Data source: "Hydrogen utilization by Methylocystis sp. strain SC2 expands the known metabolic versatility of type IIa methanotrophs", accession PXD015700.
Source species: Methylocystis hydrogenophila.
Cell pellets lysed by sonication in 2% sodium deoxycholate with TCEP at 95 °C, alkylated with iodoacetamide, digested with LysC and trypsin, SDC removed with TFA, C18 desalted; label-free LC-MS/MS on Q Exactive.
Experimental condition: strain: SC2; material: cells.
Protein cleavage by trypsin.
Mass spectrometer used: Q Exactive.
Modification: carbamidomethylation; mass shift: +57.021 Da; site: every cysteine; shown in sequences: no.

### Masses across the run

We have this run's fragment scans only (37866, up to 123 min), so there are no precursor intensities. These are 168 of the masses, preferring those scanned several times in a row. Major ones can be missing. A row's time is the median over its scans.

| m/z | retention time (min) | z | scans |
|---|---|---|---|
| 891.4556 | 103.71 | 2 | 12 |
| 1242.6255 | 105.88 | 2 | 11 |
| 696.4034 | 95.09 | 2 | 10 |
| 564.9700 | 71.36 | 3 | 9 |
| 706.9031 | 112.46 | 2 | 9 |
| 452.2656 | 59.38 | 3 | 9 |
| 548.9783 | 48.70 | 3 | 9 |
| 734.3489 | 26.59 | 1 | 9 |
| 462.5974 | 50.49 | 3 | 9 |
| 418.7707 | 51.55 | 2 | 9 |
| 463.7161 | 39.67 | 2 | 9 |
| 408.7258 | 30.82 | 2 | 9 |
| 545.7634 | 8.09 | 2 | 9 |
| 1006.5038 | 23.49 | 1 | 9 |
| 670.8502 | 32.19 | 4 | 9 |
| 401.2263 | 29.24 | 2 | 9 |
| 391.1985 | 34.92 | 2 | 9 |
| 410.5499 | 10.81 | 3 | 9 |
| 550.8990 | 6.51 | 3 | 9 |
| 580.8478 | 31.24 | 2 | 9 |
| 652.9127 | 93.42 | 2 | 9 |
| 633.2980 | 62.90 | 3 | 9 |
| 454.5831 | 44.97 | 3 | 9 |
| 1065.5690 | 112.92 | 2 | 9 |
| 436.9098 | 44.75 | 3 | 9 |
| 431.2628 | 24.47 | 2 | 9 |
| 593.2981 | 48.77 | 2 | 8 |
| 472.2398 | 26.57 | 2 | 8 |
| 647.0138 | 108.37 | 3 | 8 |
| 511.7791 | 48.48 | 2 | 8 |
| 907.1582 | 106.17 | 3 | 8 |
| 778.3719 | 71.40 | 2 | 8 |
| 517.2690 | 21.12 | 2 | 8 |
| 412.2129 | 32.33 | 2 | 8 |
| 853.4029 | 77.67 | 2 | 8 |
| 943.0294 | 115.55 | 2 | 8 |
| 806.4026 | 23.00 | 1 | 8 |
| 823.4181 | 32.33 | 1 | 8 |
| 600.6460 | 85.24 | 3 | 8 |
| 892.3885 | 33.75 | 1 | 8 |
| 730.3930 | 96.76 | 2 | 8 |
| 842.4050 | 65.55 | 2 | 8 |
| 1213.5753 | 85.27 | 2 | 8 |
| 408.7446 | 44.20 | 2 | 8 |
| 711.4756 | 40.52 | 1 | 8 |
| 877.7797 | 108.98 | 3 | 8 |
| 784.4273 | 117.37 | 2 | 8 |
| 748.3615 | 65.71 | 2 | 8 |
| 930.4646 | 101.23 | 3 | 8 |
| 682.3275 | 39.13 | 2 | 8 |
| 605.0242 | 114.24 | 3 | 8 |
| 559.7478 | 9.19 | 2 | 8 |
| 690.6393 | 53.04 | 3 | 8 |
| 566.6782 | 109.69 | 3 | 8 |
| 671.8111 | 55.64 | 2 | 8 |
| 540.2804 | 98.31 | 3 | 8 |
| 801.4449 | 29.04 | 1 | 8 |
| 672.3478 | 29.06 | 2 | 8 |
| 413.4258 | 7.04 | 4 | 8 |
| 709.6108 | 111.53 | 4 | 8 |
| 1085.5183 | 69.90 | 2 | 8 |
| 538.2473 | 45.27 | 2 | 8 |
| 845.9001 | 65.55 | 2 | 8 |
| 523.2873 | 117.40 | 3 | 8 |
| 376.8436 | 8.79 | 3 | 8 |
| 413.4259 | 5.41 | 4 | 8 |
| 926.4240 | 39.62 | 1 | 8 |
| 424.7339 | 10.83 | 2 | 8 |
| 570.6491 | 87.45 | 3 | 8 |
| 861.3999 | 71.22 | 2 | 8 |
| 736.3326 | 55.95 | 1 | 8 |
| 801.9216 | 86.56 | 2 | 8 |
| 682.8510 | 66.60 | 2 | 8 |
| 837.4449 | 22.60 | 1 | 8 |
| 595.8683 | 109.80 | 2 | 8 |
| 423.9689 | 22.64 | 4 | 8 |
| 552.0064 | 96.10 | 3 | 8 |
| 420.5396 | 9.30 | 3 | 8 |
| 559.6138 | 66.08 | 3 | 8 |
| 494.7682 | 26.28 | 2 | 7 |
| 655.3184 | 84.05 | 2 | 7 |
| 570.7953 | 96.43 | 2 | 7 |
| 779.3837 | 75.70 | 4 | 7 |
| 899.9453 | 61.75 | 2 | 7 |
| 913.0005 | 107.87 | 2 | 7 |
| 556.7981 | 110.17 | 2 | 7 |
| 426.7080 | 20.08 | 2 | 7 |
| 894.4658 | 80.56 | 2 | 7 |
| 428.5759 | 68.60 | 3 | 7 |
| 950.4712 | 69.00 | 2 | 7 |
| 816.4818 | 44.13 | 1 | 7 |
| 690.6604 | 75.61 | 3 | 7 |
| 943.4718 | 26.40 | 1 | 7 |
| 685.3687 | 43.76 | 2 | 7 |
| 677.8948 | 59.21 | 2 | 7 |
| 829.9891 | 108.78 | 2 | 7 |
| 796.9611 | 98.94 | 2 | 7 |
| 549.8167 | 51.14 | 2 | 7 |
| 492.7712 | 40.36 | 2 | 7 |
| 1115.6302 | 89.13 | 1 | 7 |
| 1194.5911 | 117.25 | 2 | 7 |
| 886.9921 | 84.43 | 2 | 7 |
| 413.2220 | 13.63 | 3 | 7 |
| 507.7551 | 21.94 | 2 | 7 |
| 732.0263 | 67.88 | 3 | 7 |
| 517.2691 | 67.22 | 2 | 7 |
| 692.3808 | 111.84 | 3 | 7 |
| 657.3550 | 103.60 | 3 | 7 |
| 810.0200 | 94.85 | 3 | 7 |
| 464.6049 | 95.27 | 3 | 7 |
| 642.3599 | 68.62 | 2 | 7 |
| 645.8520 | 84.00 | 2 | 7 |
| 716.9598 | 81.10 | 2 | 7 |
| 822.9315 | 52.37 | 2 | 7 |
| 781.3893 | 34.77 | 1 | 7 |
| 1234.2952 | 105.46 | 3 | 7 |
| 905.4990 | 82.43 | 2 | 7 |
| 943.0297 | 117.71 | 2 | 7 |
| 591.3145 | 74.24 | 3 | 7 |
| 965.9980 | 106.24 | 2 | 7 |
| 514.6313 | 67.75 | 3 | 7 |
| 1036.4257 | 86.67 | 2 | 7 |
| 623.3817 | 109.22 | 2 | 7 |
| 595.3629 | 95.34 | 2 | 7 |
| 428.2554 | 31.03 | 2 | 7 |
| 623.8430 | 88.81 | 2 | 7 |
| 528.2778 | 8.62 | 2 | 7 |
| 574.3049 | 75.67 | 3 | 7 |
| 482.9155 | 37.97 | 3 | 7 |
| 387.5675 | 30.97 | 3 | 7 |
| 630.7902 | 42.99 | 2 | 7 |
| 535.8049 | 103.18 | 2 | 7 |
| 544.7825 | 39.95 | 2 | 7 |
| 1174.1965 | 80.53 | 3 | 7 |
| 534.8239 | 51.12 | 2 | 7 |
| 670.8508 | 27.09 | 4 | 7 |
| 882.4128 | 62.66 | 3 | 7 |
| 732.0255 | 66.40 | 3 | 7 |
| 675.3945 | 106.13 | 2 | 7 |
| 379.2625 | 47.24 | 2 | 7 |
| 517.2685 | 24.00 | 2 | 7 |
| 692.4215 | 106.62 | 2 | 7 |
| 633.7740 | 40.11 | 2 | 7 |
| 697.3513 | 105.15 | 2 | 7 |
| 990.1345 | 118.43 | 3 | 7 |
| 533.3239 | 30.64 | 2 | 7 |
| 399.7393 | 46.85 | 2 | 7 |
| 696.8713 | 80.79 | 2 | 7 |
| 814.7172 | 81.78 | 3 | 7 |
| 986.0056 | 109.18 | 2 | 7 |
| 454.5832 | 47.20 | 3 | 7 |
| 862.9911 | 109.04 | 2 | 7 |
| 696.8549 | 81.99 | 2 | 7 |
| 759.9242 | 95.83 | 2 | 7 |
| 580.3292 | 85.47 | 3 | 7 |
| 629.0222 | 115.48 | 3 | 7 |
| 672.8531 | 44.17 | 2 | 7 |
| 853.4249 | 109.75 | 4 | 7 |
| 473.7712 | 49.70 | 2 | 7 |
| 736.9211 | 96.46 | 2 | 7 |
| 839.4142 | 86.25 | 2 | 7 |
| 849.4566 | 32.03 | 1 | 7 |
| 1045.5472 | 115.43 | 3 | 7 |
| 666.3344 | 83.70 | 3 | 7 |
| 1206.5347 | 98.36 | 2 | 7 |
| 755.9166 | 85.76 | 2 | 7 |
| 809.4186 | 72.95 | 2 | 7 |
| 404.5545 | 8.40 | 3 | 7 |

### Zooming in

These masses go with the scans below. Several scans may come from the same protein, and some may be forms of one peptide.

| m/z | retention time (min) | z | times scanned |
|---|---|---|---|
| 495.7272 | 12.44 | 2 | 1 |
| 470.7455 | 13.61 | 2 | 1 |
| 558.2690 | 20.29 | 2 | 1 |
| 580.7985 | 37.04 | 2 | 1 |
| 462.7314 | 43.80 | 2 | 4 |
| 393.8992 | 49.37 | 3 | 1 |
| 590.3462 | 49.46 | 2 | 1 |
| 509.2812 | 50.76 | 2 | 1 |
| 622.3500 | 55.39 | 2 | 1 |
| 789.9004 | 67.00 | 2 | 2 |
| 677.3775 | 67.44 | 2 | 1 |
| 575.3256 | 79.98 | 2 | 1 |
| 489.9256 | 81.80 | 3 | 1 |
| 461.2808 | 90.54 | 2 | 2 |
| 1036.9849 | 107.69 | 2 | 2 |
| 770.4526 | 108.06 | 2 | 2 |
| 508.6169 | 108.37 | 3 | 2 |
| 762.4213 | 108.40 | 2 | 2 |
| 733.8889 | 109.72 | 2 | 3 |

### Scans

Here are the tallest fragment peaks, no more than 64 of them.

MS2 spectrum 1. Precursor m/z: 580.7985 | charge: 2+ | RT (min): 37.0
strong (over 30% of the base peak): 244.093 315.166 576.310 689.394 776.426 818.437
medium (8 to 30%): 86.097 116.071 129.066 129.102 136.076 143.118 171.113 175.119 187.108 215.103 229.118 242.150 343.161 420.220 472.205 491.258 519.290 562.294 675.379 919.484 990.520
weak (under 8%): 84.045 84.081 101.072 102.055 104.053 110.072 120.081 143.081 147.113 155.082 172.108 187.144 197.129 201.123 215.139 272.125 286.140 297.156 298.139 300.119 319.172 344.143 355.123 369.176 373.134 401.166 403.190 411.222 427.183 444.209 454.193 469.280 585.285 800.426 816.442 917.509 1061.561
Assignments: 175.119 y(1) +R; 319.172 y(3) +GS; 420.220 y(4) +T; 519.290 y(5) +V; 576.310 y(6) +G; 689.394 y(7) +I; 818.437 y(8) +E; 917.509 y(9) +V; 129.066 b(2) +AG; 244.093 b(3) +D; 343.161 b(4) +V; 472.205 b(5) +E; 585.285 b(6) +I; 403.190 y(4)-NH3; 800.426 y(8)-H2O; 454.193 b(5)-H2O; 101.072 a(2); 315.166 a(4); 444.209 a(5); 143.118 internal-IG-CO; 171.113 internal-IG; 187.108 internal-DV-CO; 201.123 internal-VT; 215.103 internal-DV; 229.118 internal-VE; 272.125 internal-GDV; 344.143 internal-DVE; 401.166 internal-GDVE; 84.045 imm E-H2O; 86.097 imm L/I; 102.055 imm E
Leading candidate: AGDVEIGVTGSR
Estimated confidence: 0.99

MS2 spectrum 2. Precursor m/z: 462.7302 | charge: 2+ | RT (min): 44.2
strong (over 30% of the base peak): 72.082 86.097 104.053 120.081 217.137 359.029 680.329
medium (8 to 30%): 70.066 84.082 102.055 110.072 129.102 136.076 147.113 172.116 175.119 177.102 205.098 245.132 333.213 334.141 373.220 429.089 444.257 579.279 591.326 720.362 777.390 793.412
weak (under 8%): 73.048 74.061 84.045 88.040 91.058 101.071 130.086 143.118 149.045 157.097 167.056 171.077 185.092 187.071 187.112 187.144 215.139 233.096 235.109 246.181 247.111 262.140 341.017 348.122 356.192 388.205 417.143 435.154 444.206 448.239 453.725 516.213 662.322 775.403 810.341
Assignments: 147.113 y(1) +K; 246.181 y(2) +V; 333.213 y(3) +S; 448.239 y(4) +D; 579.279 y(5) +M; 680.329 y(6) +T; 793.412 y(7) +L; 245.132 b(2) +ML; 129.102 y(1)-H2O; 130.086 y(1)-NH3; 662.322 y(6)-H2O; 775.403 y(7)-H2O; 388.205 y(7)-H2O^2+; 217.137 a(2); 453.725 parent-H2O^2+; 187.144 internal-LT-CO; 215.139 internal-LT; 233.096 internal-TM; 348.122 internal-TMD; 435.154 internal-TMDS; 72.082 imm V; 74.061 imm T; 84.082 imm K-NH3; 86.097 imm L/I; 88.040 imm D; 104.053 imm M
Leading candidate: MLTMDSVK
Estimated confidence: 0.99
Probably co-isolated: FGEFAPTR, 2+, precursor 462.73. Ions: 175.119 y(1); 205.098 b(2); 334.141 b(3); 373.220 y(3); 444.257 y(4); 591.326 y(5); 720.362 y(6); 777.390 y(7)

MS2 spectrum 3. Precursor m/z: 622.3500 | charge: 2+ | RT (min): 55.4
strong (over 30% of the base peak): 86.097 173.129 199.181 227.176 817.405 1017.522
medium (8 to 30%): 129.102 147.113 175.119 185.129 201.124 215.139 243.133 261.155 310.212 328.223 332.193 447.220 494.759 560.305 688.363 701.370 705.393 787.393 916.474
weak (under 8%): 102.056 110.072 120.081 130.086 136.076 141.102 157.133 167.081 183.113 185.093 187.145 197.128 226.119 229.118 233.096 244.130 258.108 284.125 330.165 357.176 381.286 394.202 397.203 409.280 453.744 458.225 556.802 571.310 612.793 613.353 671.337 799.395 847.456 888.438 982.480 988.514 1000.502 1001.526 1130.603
Assignments: 147.113 y(1) +K; 261.155 y(2) +N; 332.193 y(3) +A; 447.220 y(4) +D; 560.305 y(5) +I; 688.363 y(6) +Q; 817.405 y(7) +E; 916.474 y(8) +V; 1017.522 y(9) +T; 1130.603 y(10) +L; 227.176 b(2) +LL; 328.223 b(3) +T; 129.102 y(1)-H2O; 130.086 y(1)-NH3; 244.130 y(2)-NH3; 671.337 y(6)-NH3; 799.395 y(7)-H2O; 1000.502 y(9)-NH3; 556.802 y(10)-H2O^2+; 310.212 b(3)-H2O; 409.280 b(4)-H2O; 199.181 a(2); 173.129 internal-TV-CO; 183.113 internal-TV-H2O; 187.145 internal-LT-CO; 197.128 internal-LT-H2O; 201.124 internal-TV; 215.139 internal-LT; 229.118 internal-VE; 258.108 internal-EQ; 330.165 internal-TVE; 357.176 internal-VEQ; 458.225 internal-TVEQ; 86.097 imm L/I; 102.056 imm E
Leading candidate: LLTVEQIDANK
Estimated confidence: 0.99

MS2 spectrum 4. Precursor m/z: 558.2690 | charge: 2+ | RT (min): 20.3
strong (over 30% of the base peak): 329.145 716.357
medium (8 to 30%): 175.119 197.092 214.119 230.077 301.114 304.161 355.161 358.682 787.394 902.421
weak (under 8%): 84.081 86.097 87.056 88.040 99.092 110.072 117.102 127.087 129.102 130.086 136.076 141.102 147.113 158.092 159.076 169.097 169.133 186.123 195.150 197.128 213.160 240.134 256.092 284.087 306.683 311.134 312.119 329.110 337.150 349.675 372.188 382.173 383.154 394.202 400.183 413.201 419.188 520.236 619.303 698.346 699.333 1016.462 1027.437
Assignments: 175.119 y(1) +R; 304.161 y(2) +E; 419.188 y(3) +D; 520.236 y(4) +T; 619.303 y(5) +V; 716.357 y(6) +P; 358.682 y(6)^2+; 787.394 y(7) +A; 394.202 y(7)^2+; 902.421 y(8) +D; 1016.462 y(9) +N; 214.119 b(2) +VN; 329.145 b(3) +D; 400.183 b(4) +A; 158.092 y(1)-NH3; 698.346 y(6)-H2O; 699.333 y(6)-NH3; 349.675 y(6)-H2O^2+; 197.092 b(2)-NH3; 311.134 b(3)-H2O; 312.119 b(3)-NH3; 382.173 b(4)-H2O; 383.154 b(4)-NH3; 186.123 a(2); 372.188 a(4); 141.102 internal-AP-CO; 169.097 internal-AP; 169.133 internal-PV-CO; 197.128 internal-PV; 230.077 internal-ND; 301.114 internal-NDA; 413.201 internal-PVTD; 87.056 imm N; 88.040 imm D
Leading candidate: VNDAPVTDER
Estimated confidence: 0.99

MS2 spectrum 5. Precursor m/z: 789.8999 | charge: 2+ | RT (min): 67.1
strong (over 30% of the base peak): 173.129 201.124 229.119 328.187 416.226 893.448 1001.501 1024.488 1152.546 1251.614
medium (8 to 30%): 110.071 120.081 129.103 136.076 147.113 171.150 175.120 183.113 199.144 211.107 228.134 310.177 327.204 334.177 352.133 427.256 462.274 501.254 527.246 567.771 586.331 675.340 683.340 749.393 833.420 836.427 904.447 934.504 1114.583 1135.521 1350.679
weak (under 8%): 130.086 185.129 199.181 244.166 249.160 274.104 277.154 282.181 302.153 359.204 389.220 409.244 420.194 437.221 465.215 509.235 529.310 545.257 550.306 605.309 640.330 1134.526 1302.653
Assignments: 175.120 y(1) +R; 359.204 y(3) +PS; 416.226 y(4) +G; 529.310 y(5) +I; 586.331 y(6) +G; 749.393 y(7) +Y; 836.427 y(8) +S; 893.448 y(9) +G; 1024.488 y(10) +M; 1152.546 y(11) +Q; 1251.614 y(12) +V; 1350.679 y(13) +V; 229.119 b(2) +EV; 328.187 b(3) +V; 427.256 b(4) +V; 1135.521 y(11)-NH3; 567.771 y(11)-H2O^2+; 211.107 b(2)-H2O; 310.177 b(3)-H2O; 409.244 b(4)-H2O; 201.124 a(2); 171.150 internal-VV-CO; 199.144 internal-VV; 228.134 internal-VQ; 327.204 internal-VVQ; 334.177 internal-YGI; 136.076 imm Y
Leading candidate: EVVVQMGSYGIGPSR
Estimated confidence: 0.99

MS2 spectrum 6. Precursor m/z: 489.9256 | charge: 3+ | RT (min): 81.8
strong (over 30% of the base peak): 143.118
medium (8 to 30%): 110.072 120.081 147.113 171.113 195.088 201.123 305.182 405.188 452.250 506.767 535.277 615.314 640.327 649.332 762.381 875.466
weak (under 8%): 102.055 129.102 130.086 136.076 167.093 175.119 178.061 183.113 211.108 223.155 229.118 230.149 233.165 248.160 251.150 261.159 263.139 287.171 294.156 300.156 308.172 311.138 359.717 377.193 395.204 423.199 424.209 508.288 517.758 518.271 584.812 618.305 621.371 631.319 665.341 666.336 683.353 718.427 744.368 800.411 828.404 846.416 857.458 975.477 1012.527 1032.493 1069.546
Assignments: 147.113 y(1) +K; 248.160 y(2) +T; 305.182 y(3) +G; 452.250 y(4) +F; 615.314 y(5) +Y; 762.381 y(6) +F; 875.466 y(7) +I; 1012.527 y(8) +H; 506.767 y(8)^2+; 1069.546 y(9) +G; 535.277 y(9)^2+; 584.812 y(10)^2+ +V; 649.332 y(11)^2+ +E; 171.113 b(2) +GI; 300.156 b(3) +E; 129.102 y(1)-H2O; 130.086 y(1)-NH3; 230.149 y(2)-H2O; 287.171 y(3)-H2O; 744.368 y(6)-H2O; 857.458 y(7)-H2O; 640.327 y(11)-H2O^2+; 143.118 a(2); 167.093 internal-GH-CO; 195.088 internal-GH; 201.123 internal-EV-CO; 211.108 internal-EV-H2O; 223.155 internal-HI-CO; 229.118 internal-EV; 233.165 internal-IF-CO; 251.150 internal-HI; 261.159 internal-IF; 294.156 internal-VGH; 308.172 internal-GHI; 311.138 internal-FY; 423.199 internal-EVGH; 102.055 imm E; 110.072 imm H; 120.081 imm F; 136.076 imm Y
Leading candidate: GIEVGHIFYFGTK
Estimated confidence: 0.99

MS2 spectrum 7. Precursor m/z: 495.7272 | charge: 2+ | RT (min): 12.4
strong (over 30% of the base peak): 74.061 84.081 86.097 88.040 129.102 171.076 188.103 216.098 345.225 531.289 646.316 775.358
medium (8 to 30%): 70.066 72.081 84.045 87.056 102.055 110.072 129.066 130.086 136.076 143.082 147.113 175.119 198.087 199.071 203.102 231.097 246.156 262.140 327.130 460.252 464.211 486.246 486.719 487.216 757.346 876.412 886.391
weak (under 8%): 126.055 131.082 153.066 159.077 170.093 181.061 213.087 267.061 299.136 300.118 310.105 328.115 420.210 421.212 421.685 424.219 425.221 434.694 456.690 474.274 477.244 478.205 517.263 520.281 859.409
Assignments: 175.119 y(1) +R; 246.156 y(2) +A; 345.225 y(3) +V; 460.252 y(4) +D; 531.289 y(5) +A; 646.316 y(6) +D; 775.358 y(7) +E; 876.412 y(8) +T; 216.098 b(2) +NT; 757.346 y(7)-H2O; 198.087 b(2)-H2O; 199.071 b(2)-NH3; 327.130 b(3)-H2O; 328.115 b(3)-NH3; 87.056 a(1); 188.103 a(2); 486.719 parent-H2O^2+; 487.216 parent-NH3^2+; 203.102 internal-TE-CO; 213.087 internal-TE-H2O; 231.097 internal-TE; 72.081 imm V; 74.061 imm T; 84.045 imm E-H2O; 88.040 imm D; 102.055 imm E
Leading candidate: NTEDADVAR
Estimated confidence: 0.99

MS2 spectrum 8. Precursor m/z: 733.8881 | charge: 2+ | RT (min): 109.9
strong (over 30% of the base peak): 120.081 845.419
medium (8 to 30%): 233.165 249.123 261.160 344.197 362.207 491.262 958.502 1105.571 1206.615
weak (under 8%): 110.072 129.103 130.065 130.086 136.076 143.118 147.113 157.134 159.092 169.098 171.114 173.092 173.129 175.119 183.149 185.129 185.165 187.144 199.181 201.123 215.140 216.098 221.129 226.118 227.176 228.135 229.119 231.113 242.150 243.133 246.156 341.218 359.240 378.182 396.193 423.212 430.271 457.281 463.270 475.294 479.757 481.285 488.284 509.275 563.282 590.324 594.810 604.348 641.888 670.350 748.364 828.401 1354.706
Assignments: 175.119 y(1) +R; 246.156 y(2) +A; 359.240 y(3) +I; 488.284 y(4) +E; 748.364 y(6) +ME; 845.419 y(7) +P; 423.212 y(7)^2+; 958.502 y(8) +L; 479.757 y(8)^2+; 1105.571 y(9) +F; 1206.615 y(10) +T; 261.160 b(2) +LF; 362.207 b(3) +T; 509.275 b(4) +F; 594.810 y(10)-H2O^2+; 344.197 b(3)-H2O; 491.262 b(4)-H2O; 604.348 b(5)-H2O; 233.165 a(2); 157.134 internal-IA-CO; 185.129 internal-IA; 215.140 internal-EI-CO; 221.129 internal-FT-CO; 231.113 internal-FT-H2O; 243.133 internal-EI; 249.123 internal-FT; 378.182 internal-FTF-H2O; 396.193 internal-FTF; 120.081 imm F
Leading candidate: LFTFLPMEEIAR
Estimated confidence: 0.99

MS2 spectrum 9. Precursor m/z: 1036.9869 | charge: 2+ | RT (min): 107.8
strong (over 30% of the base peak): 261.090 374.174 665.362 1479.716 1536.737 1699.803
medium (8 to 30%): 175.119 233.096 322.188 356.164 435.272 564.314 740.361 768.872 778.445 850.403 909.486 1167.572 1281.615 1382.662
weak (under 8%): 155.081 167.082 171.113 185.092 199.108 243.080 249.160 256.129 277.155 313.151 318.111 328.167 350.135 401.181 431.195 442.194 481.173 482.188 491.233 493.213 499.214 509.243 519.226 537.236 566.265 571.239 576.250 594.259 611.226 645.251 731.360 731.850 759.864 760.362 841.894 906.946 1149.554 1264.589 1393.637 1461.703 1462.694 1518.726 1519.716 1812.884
Assignments: 175.119 y(1) +R; 322.188 y(2) +F; 435.272 y(3) +I; 564.314 y(4) +E; 665.362 y(5) +T; 778.445 y(6) +I; 909.486 y(7) +M; 1167.572 y(9) +EE; 1281.615 y(10) +N; 1382.662 y(11) +T; 1479.716 y(12) +P; 740.361 y(12)^2+; 1536.737 y(13) +G; 768.872 y(13)^2+; 1699.803 y(14) +Y; 850.403 y(14)^2+; 1812.884 y(15) +L; 906.946 y(15)^2+; 261.090 b(2) +EM; 374.174 b(3) +L; 537.236 b(4) +Y; 594.259 b(5) +G; 1149.554 y(9)-H2O; 1264.589 y(10)-NH3; 1461.703 y(12)-H2O; 1462.694 y(12)-NH3; 731.360 y(12)-H2O^2+; 731.850 y(12)-NH3^2+; 1518.726 y(13)-H2O; 1519.716 y(13)-NH3; 759.864 y(13)-H2O^2+; 760.362 y(13)-NH3^2+; 841.894 y(14)-NH3^2+; 243.080 b(2)-H2O; 356.164 b(3)-H2O; 519.226 b(4)-H2O; 576.250 b(5)-H2O; 233.096 a(2); 509.243 a(4); 566.265 a(5); 155.081 internal-GP; 171.113 internal-PT-CO; 199.108 internal-PT; 249.160 internal-LY-CO; 256.129 internal-GPT; 277.155 internal-LY; 313.151 internal-PTN; 442.194 internal-PTNE; 571.239 internal-PTNEE
Leading candidate: EMLYGPTNEEMITEIFR
Estimated confidence: 0.99

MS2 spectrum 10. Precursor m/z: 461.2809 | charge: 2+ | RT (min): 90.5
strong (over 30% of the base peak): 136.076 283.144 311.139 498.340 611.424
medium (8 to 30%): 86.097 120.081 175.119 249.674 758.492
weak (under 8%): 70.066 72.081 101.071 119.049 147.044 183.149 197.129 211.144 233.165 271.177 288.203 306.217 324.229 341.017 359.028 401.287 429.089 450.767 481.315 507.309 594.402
Assignments: 175.119 y(1) +R; 288.203 y(2) +L; 401.287 y(3) +I; 498.340 y(4) +P; 249.674 y(4)^2+; 611.424 y(5) +L; 306.217 y(5)^2+; 758.492 y(6) +F; 311.139 b(2) +YF; 271.177 y(2)-NH3; 481.315 y(4)-NH3; 594.402 y(5)-NH3; 283.144 a(2); 183.149 internal-LP-CO; 211.144 internal-LP; 324.229 internal-LPI; 70.066 imm P; 86.097 imm L/I; 120.081 imm F; 136.076 imm Y
Leading candidate: YFLPILR
Estimated confidence: 0.99

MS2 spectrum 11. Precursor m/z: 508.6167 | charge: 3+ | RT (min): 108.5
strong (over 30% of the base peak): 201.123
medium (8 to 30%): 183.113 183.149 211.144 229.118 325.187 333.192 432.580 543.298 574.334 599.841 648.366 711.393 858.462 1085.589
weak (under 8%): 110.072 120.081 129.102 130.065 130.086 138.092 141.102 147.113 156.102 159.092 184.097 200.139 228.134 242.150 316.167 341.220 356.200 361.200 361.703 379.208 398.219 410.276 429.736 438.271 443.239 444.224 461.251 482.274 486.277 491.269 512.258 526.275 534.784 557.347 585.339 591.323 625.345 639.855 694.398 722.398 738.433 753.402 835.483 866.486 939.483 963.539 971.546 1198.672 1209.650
Assignments: 147.113 y(1) +K; 333.192 y(2) +W; 461.251 y(3) +Q; 574.334 y(4) +I; 711.393 y(5) +H; 356.200 y(5)^2+; 858.462 y(6) +F; 429.736 y(6)^2+; 971.546 y(7) +L; 486.277 y(7)^2+; 1085.589 y(8) +N; 543.298 y(8)^2+; 1198.672 y(9) +L; 599.841 y(9)^2+; 648.366 y(10)^2+ +P; 432.580 y(10)^3+; 229.118 b(2) +DL; 129.102 y(1)-H2O; 130.086 y(1)-NH3; 316.167 y(2)-NH3; 443.239 y(3)-H2O; 444.224 y(3)-NH3; 534.784 y(8)-NH3^2+; 591.323 y(9)-NH3^2+; 639.855 y(10)-NH3^2+; 201.123 a(2); 183.149 internal-LP-CO; 200.139 internal-LN-CO; 211.144 internal-LP; 228.134 internal-LN; 242.150 internal-IQ; 325.187 internal-PLN; 341.220 internal-LNL; 379.208 internal-HIQ; 398.219 internal-LFH; 438.271 internal-LPLN; 512.258 internal-NLFH; 526.275 internal-FHIQ; 585.339 internal-PLNLF; 722.398 internal-PLNLFH; 110.072 imm H; 120.081 imm F; 159.092 imm W
Leading candidate: DLPLNLFHIQWK
Estimated confidence: 0.99

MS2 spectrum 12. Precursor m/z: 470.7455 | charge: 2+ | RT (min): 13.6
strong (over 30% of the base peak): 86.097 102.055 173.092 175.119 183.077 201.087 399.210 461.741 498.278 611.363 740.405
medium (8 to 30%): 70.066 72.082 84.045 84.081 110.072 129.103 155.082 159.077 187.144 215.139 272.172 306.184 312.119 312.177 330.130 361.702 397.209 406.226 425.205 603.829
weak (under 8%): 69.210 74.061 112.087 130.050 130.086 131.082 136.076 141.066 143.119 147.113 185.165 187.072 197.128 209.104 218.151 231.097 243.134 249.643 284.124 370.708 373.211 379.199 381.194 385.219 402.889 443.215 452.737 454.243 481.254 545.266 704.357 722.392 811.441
Assignments: 175.119 y(1) +R; 312.177 y(2) +H; 399.210 y(3) +S; 498.278 y(4) +V; 249.643 y(4)^2+; 611.363 y(5) +I; 306.184 y(5)^2+; 740.405 y(6) +E; 370.708 y(6)^2+; 811.441 y(7) +A; 406.226 y(7)^2+; 201.087 b(2) +EA; 330.130 b(3) +E; 443.215 b(4) +I; 481.254 y(4)-NH3; 722.392 y(6)-H2O; 361.702 y(6)-H2O^2+; 183.077 b(2)-H2O; 312.119 b(3)-H2O; 425.205 b(4)-H2O; 102.055 a(1); 173.092 a(2); 461.741 parent-H2O^2+; 215.139 internal-EI-CO; 243.134 internal-EI; 72.082 imm V; 84.045 imm E-H2O; 86.097 imm L/I; 110.072 imm H; 112.087 imm R-NH3
Leading candidate: EAEIVSHR
Estimated confidence: 0.99

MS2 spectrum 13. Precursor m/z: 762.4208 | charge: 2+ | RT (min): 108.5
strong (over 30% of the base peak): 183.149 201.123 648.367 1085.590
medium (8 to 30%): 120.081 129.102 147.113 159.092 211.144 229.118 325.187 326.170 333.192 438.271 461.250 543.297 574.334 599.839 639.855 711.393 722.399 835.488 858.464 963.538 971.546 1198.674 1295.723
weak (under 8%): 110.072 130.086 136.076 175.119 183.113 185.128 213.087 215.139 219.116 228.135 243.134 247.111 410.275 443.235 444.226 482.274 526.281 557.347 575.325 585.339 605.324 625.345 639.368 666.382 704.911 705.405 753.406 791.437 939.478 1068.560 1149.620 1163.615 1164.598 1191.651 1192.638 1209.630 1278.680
Same neutral mass as scan 11, in a different charge state and at about the same time. Recurring here: that scan's y(5), y(6), y(7), y(8), y(8)^2+, y(9), y(9)^2+ and y(10)^2+.
Assignments: 147.113 y(1) +K; 333.192 y(2) +W; 461.250 y(3) +Q; 574.334 y(4) +I; 711.393 y(5) +H; 858.464 y(6) +F; 971.546 y(7) +L; 1085.590 y(8) +N; 543.297 y(8)^2+; 1198.674 y(9) +L; 599.839 y(9)^2+; 1295.723 y(10) +P; 648.367 y(10)^2+; 704.911 y(11)^2+ +L; 229.118 b(2) +DL; 326.170 b(3) +P; 666.382 b(6) +LNL; 1191.651 b(10); 129.102 y(1)-H2O; 130.086 y(1)-NH3; 444.226 y(3)-NH3; 1068.560 y(8)-NH3; 639.855 y(10)-NH3^2+; 201.123 a(2); 183.149 internal-LP-CO; 211.144 internal-LP; 228.135 internal-LN; 325.187 internal-PLN; 438.271 internal-LPLN; 526.281 internal-FHIQ; 585.339 internal-PLNLF; 722.399 internal-PLNLFH; 110.072 imm H; 120.081 imm F; 159.092 imm W
Leading candidate: DLPLNLFHIQWK
Estimated confidence: 0.99

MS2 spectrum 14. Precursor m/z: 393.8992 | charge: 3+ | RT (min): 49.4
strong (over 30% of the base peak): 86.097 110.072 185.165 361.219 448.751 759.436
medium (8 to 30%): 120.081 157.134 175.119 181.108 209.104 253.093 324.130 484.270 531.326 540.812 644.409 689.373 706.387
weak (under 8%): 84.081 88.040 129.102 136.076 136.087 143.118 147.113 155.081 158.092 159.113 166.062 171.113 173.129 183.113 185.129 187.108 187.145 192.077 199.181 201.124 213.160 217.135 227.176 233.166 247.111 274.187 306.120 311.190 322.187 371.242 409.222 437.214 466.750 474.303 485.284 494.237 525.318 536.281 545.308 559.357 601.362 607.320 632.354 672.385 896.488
Assignments: 175.119 y(1) +R; 274.187 y(2) +V; 361.219 y(3) +S; 474.303 y(4) +I; 531.326 y(5) +G; 644.409 y(6) +L; 759.436 y(7) +D; 896.488 y(8) +H; 448.751 y(8)^2+; 484.270 y(9)^2+ +A; 540.812 y(10)^2+ +I; 213.160 b(2) +VI; 536.281 b(5) +AHD; 706.387 b(7) +LG; 158.092 y(1)-NH3; 185.165 a(2); 143.118 internal-LG-CO; 157.134 internal-IA-CO; 159.113 internal-SV-CO; 171.113 internal-LG; 173.129 internal-IS-CO; 181.108 internal-AH-CO; 183.113 internal-IS-H2O; 185.129 internal-IA; 187.108 internal-SV; 201.124 internal-IS; 209.104 internal-AH; 253.093 internal-HD; 322.187 internal-IAH; 324.130 internal-AHD; 437.214 internal-IAHD; 86.097 imm L/I; 88.040 imm D; 110.072 imm H
Leading candidate: VIAHDLGISVR
Estimated confidence: 0.99

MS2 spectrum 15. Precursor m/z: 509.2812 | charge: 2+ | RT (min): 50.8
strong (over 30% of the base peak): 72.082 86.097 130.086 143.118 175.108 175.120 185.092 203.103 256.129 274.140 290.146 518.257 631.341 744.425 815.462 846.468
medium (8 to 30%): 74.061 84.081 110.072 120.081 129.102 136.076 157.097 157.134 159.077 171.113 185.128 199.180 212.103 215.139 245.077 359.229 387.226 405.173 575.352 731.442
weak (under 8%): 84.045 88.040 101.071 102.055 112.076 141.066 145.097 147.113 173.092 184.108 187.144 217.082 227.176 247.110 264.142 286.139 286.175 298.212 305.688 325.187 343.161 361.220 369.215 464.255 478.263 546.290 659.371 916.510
Assignments: 175.120 y(1) +R; 290.146 y(2) +D; 405.173 y(3) +D; 518.257 y(4) +L; 631.341 y(5) +L; 744.425 y(6) +I; 815.462 y(7) +A; 916.510 y(8) +T; 203.103 b(2) +TT; 274.140 b(3) +A; 387.226 b(4) +I; 185.092 b(2)-H2O; 256.129 b(3)-H2O; 369.215 b(4)-H2O; 74.061 a(1); 175.108 a(2); 359.229 a(4); 145.097 internal-TA-CO; 157.134 internal-AI-CO; 173.092 internal-TA; 185.128 internal-AI; 199.180 internal-IL-CO; 227.176 internal-IL; 286.175 internal-TAI; 298.212 internal-AIL; 86.097 imm L/I; 88.040 imm D
Leading candidate: TTAILLDDR
Estimated confidence: 0.99
Probably co-isolated: AVDGVTLSVR, 2+, precursor 508.79. Ions: 171.113 b(2); 286.139 b(3); 343.161 b(4); 361.220 y(3); 575.352 y(5); 731.442 y(7); 846.468 y(8)

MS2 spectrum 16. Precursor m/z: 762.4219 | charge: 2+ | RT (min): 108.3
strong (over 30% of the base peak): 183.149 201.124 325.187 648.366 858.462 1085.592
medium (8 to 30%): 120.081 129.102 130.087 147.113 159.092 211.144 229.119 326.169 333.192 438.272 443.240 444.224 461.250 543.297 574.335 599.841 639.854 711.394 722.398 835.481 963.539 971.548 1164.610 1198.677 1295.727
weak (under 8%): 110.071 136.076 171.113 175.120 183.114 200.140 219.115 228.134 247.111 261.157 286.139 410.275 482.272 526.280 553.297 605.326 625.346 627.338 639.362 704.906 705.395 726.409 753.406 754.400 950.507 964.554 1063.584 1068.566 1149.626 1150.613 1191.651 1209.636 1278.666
Same neutral mass as scan 11, at another charge and at about the same time. Shared peaks include scan 11's y(5), y(6), y(7), y(8), y(8)^2+, y(9), y(9)^2+ and y(10)^2+.
Assignments: 147.113 y(1) +K; 333.192 y(2) +W; 461.250 y(3) +Q; 574.335 y(4) +I; 711.394 y(5) +H; 858.462 y(6) +F; 971.548 y(7) +L; 1085.592 y(8) +N; 543.297 y(8)^2+; 1198.677 y(9) +L; 599.841 y(9)^2+; 1295.727 y(10) +P; 648.366 y(10)^2+; 704.906 y(11)^2+ +L; 229.119 b(2) +DL; 326.169 b(3) +P; 553.297 b(5) +LN; 950.507 b(8) +LFH; 1063.584 b(9) +I; 1191.651 b(10) +Q; 129.102 y(1)-H2O; 130.087 y(1)-NH3; 443.240 y(3)-H2O; 444.224 y(3)-NH3; 1068.566 y(8)-NH3; 639.854 y(10)-NH3^2+; 201.124 a(2); 183.149 internal-LP-CO; 200.140 internal-LN-CO; 211.144 internal-LP; 228.134 internal-LN; 325.187 internal-PLN; 438.272 internal-LPLN; 526.280 internal-FHIQ; 722.398 internal-PLNLFH; 110.071 imm H; 120.081 imm F; 159.092 imm W
Leading candidate: DLPLNLFHIQWK
Estimated confidence: 0.99

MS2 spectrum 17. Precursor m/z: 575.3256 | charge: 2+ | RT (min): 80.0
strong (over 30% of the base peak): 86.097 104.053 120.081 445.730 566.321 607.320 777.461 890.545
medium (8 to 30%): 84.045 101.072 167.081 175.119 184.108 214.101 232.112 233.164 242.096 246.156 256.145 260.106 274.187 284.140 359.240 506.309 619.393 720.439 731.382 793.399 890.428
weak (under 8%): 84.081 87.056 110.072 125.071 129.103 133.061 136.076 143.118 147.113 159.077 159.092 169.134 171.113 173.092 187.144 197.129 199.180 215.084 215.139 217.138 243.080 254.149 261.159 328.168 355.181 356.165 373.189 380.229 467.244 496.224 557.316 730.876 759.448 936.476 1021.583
Assignments: -
Leading candidate: unassigned

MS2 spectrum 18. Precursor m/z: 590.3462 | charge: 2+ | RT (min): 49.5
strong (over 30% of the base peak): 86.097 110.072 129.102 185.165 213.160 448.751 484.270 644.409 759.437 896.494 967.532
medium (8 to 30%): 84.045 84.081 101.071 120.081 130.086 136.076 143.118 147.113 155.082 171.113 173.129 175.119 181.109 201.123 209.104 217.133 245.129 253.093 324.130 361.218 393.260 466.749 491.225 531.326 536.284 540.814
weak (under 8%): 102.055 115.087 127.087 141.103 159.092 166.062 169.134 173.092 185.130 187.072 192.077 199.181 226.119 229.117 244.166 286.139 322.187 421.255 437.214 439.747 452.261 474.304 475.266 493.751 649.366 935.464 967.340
Same neutral mass as scan 14, in a different charge state and at about the same time. Recurring here: scan 14's y(4), y(5), y(6), y(7), y(8), y(8)^2+, y(9)^2+ and y(10)^2+.
Assignments: 175.119 y(1) +R; 361.218 y(3) +SV; 474.304 y(4) +I; 531.326 y(5) +G; 644.409 y(6) +L; 759.437 y(7) +D; 896.494 y(8) +H; 448.751 y(8)^2+; 967.532 y(9) +A; 484.270 y(9)^2+; 540.814 y(10)^2+ +I; 213.160 b(2) +VI; 421.255 b(4) +AH; 536.284 b(5) +D; 649.366 b(6) +L; 439.747 y(8)-H2O^2+; 475.266 y(9)-H2O^2+; 185.165 a(2); 393.260 a(4); 143.118 internal-LG-CO; 171.113 internal-LG; 173.129 internal-IS-CO; 181.109 internal-AH-CO; 185.130 internal-IA; 201.123 internal-IS; 209.104 internal-AH; 229.117 internal-DL; 253.093 internal-HD; 286.139 internal-DLG; 322.187 internal-IAH; 324.130 internal-AHD; 437.214 internal-IAHD; 86.097 imm L/I; 110.072 imm H
Leading candidate: VIAHDLGISVR
Estimated confidence: 0.99

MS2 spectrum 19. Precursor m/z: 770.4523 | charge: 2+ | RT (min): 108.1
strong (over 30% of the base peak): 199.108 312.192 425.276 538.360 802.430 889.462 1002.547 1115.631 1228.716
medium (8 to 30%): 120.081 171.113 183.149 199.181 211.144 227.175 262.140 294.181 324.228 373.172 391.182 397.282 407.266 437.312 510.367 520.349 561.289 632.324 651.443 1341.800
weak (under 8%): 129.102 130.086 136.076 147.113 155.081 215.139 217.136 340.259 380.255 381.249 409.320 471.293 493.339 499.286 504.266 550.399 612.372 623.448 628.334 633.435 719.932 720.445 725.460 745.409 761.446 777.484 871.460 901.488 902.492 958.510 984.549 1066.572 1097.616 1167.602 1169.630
Assignments: 147.113 y(1) +K; 262.140 y(2) +D; 391.182 y(3) +E; 504.266 y(4) +I; 561.289 y(5) +G; 632.324 y(6) +A; 745.409 y(7) +L; 802.430 y(8) +G; 889.462 y(9) +S; 1002.547 y(10) +L; 1115.631 y(11) +I; 1228.716 y(12) +L; 1341.800 y(13) +I; 719.932 y(14)^2+ +P; 199.108 b(2) +TP; 312.192 b(3) +I; 425.276 b(4) +L; 538.360 b(5) +I; 651.443 b(6) +L; 129.102 y(1)-H2O; 130.086 y(1)-NH3; 373.172 y(3)-H2O; 871.460 y(9)-H2O; 1097.616 y(11)-H2O; 294.181 b(3)-H2O; 407.266 b(4)-H2O; 520.349 b(5)-H2O; 633.435 b(6)-H2O; 777.484 b(8)-H2O; 171.113 a(2); 397.282 a(4); 510.367 a(5); 623.448 a(6); 761.446 parent-H2O^2+; 183.149 internal-PI-CO; 199.181 internal-IL-CO; 211.144 internal-PI; 227.175 internal-IL; 324.228 internal-PIL; 340.259 internal-ILI; 437.312 internal-PILI; 550.399 internal-PILIL
Leading candidate: TPILILSGLAGIEDK
Estimated confidence: 0.99

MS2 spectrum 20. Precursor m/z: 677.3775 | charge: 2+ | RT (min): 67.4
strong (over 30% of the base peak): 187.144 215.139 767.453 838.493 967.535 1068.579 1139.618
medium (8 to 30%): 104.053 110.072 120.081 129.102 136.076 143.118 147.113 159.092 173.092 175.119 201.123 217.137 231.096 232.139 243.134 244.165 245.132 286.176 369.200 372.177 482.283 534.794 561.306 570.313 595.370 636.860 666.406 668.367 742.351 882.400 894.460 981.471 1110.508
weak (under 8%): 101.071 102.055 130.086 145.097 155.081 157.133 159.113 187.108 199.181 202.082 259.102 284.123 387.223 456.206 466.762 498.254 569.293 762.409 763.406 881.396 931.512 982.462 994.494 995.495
Assignments: 175.119 y(1) +R; 232.139 y(2) +G; 369.200 y(3) +H; 482.283 y(4) +I; 595.370 y(5) +L; 666.406 y(6) +A; 767.453 y(7) +T; 838.493 y(8) +A; 967.535 y(9) +E; 1068.579 y(10) +T; 534.794 y(10)^2+; 1139.618 y(11) +A; 570.313 y(11)^2+; 215.139 b(2) +TL; 286.176 b(3) +A; 387.223 b(4) +T; 561.306 y(11)-H2O^2+; 498.254 b(5)-H2O; 569.293 b(6)-H2O; 187.144 a(2); 668.367 parent-H2O^2+; 145.097 internal-AT-CO; 155.081 internal-AT-H2O; 173.092 internal-AT; 231.096 internal-TE; 102.055 imm E; 110.072 imm H
Leading candidate: TLATEATALIHGR
Estimated confidence: 0.99

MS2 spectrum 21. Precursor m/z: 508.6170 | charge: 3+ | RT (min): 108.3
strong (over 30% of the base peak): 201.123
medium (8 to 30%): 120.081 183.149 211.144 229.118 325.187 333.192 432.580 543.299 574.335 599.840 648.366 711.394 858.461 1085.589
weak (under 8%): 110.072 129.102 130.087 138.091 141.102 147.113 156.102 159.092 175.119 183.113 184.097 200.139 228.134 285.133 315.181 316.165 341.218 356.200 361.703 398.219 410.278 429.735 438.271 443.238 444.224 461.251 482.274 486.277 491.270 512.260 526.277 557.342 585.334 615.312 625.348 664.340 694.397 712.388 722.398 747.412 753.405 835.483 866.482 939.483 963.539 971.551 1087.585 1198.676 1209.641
Same neutral mass as scan 16, in a different charge state and at about the same time. Recurring here: that scan's y(5), y(6), y(7), y(8), y(8)^2+, y(9), y(9)^2+ and y(10)^2+.
Assignments: 147.113 y(1) +K; 333.192 y(2) +W; 461.251 y(3) +Q; 574.335 y(4) +I; 711.394 y(5) +H; 356.200 y(5)^2+; 858.461 y(6) +F; 429.735 y(6)^2+; 971.551 y(7) +L; 486.277 y(7)^2+; 1085.589 y(8) +N; 543.299 y(8)^2+; 1198.676 y(9) +L; 599.840 y(9)^2+; 648.366 y(10)^2+ +P; 432.580 y(10)^3+; 229.118 b(2) +DL; 129.102 y(1)-H2O; 130.087 y(1)-NH3; 315.181 y(2)-H2O; 316.165 y(2)-NH3; 443.238 y(3)-H2O; 444.224 y(3)-NH3; 201.123 a(2); 183.149 internal-LP-CO; 200.139 internal-LN-CO; 211.144 internal-LP; 228.134 internal-LN; 285.133 internal-FH; 325.187 internal-PLN; 341.218 internal-LNL; 398.219 internal-LFH; 438.271 internal-LPLN; 512.260 internal-NLFH; 526.277 internal-FHIQ; 722.398 internal-PLNLFH; 110.072 imm H; 120.081 imm F; 159.092 imm W
Leading candidate: DLPLNLFHIQWK
Estimated confidence: 0.99

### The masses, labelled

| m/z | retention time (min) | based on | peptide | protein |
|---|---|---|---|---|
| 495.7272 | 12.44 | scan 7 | NTEDADVAR | tyrS |
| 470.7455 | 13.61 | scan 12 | EAEIVSHR | proS |
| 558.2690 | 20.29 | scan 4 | VNDAPVTDER | tyrS |
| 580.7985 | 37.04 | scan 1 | AGDVEIGVTGSR | Folate-binding protein YgfZ (A0ABX6EM36) |
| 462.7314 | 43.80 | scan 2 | MLTMDSVK | tyrS |
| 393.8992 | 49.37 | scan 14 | VIAHDLGISVR | Response regulator transcription factor (A0ABX6EIQ1) |
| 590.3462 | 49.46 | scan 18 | VIAHDLGISVR | Response regulator transcription factor (A0ABX6EIQ1) |
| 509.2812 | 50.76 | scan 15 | TTAILLDDR | Folate-binding protein YgfZ (A0ABX6EM36) |
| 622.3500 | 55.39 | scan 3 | LLTVEQIDANK | tyrS |
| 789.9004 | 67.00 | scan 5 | EVVVQMGSYGIGPSR | proS |
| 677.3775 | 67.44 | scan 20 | TLATEATALIHGR | tyrS |
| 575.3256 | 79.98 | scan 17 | unknown | - |
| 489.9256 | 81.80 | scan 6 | GIEVGHIFYFGTK | proS |
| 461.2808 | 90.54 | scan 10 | YFLPILR | proS |
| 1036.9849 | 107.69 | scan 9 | EMLYGPTNEEMITEIFR | proS |
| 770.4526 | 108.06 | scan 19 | TPILILSGLAGIEDK | Cell cycle response regulator CtrA (A0A3G8M359) |
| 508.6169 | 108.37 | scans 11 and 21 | DLPLNLFHIQWK | proS |
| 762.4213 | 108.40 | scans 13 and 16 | DLPLNLFHIQWK | proS |
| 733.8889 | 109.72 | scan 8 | LFTFLPMEEIAR | tyrS |

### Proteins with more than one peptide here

- Scans 1 and 15: 2 peptides of Folate-binding protein YgfZ (F7D13_10960, A0ABX6EM36, Methylocystis rosea). These scans cover residues 2-10 and 225-236 of its 275 residues.
- Scans 2, 3, 4, 7, 8 and 20: 6 peptides of Tyrosine--tRNA ligase (tyrS, A0ABX6EF44, Methylocystis rosea). These scans cover residues 98-108, 158-165, 268-276, 280-291, 306-318 and 384-393 of its 422 residues.
- Scans 5, 6, 9, 10, 11, 12, 13, 16 and 21: 6 peptides of Proline--tRNA ligase (proS, A0ABX6EES4, Methylocystis rosea). These scans cover residues 6-12, 17-24, 103-119, 127-138, 280-292 and 308-322 of its 446 residues.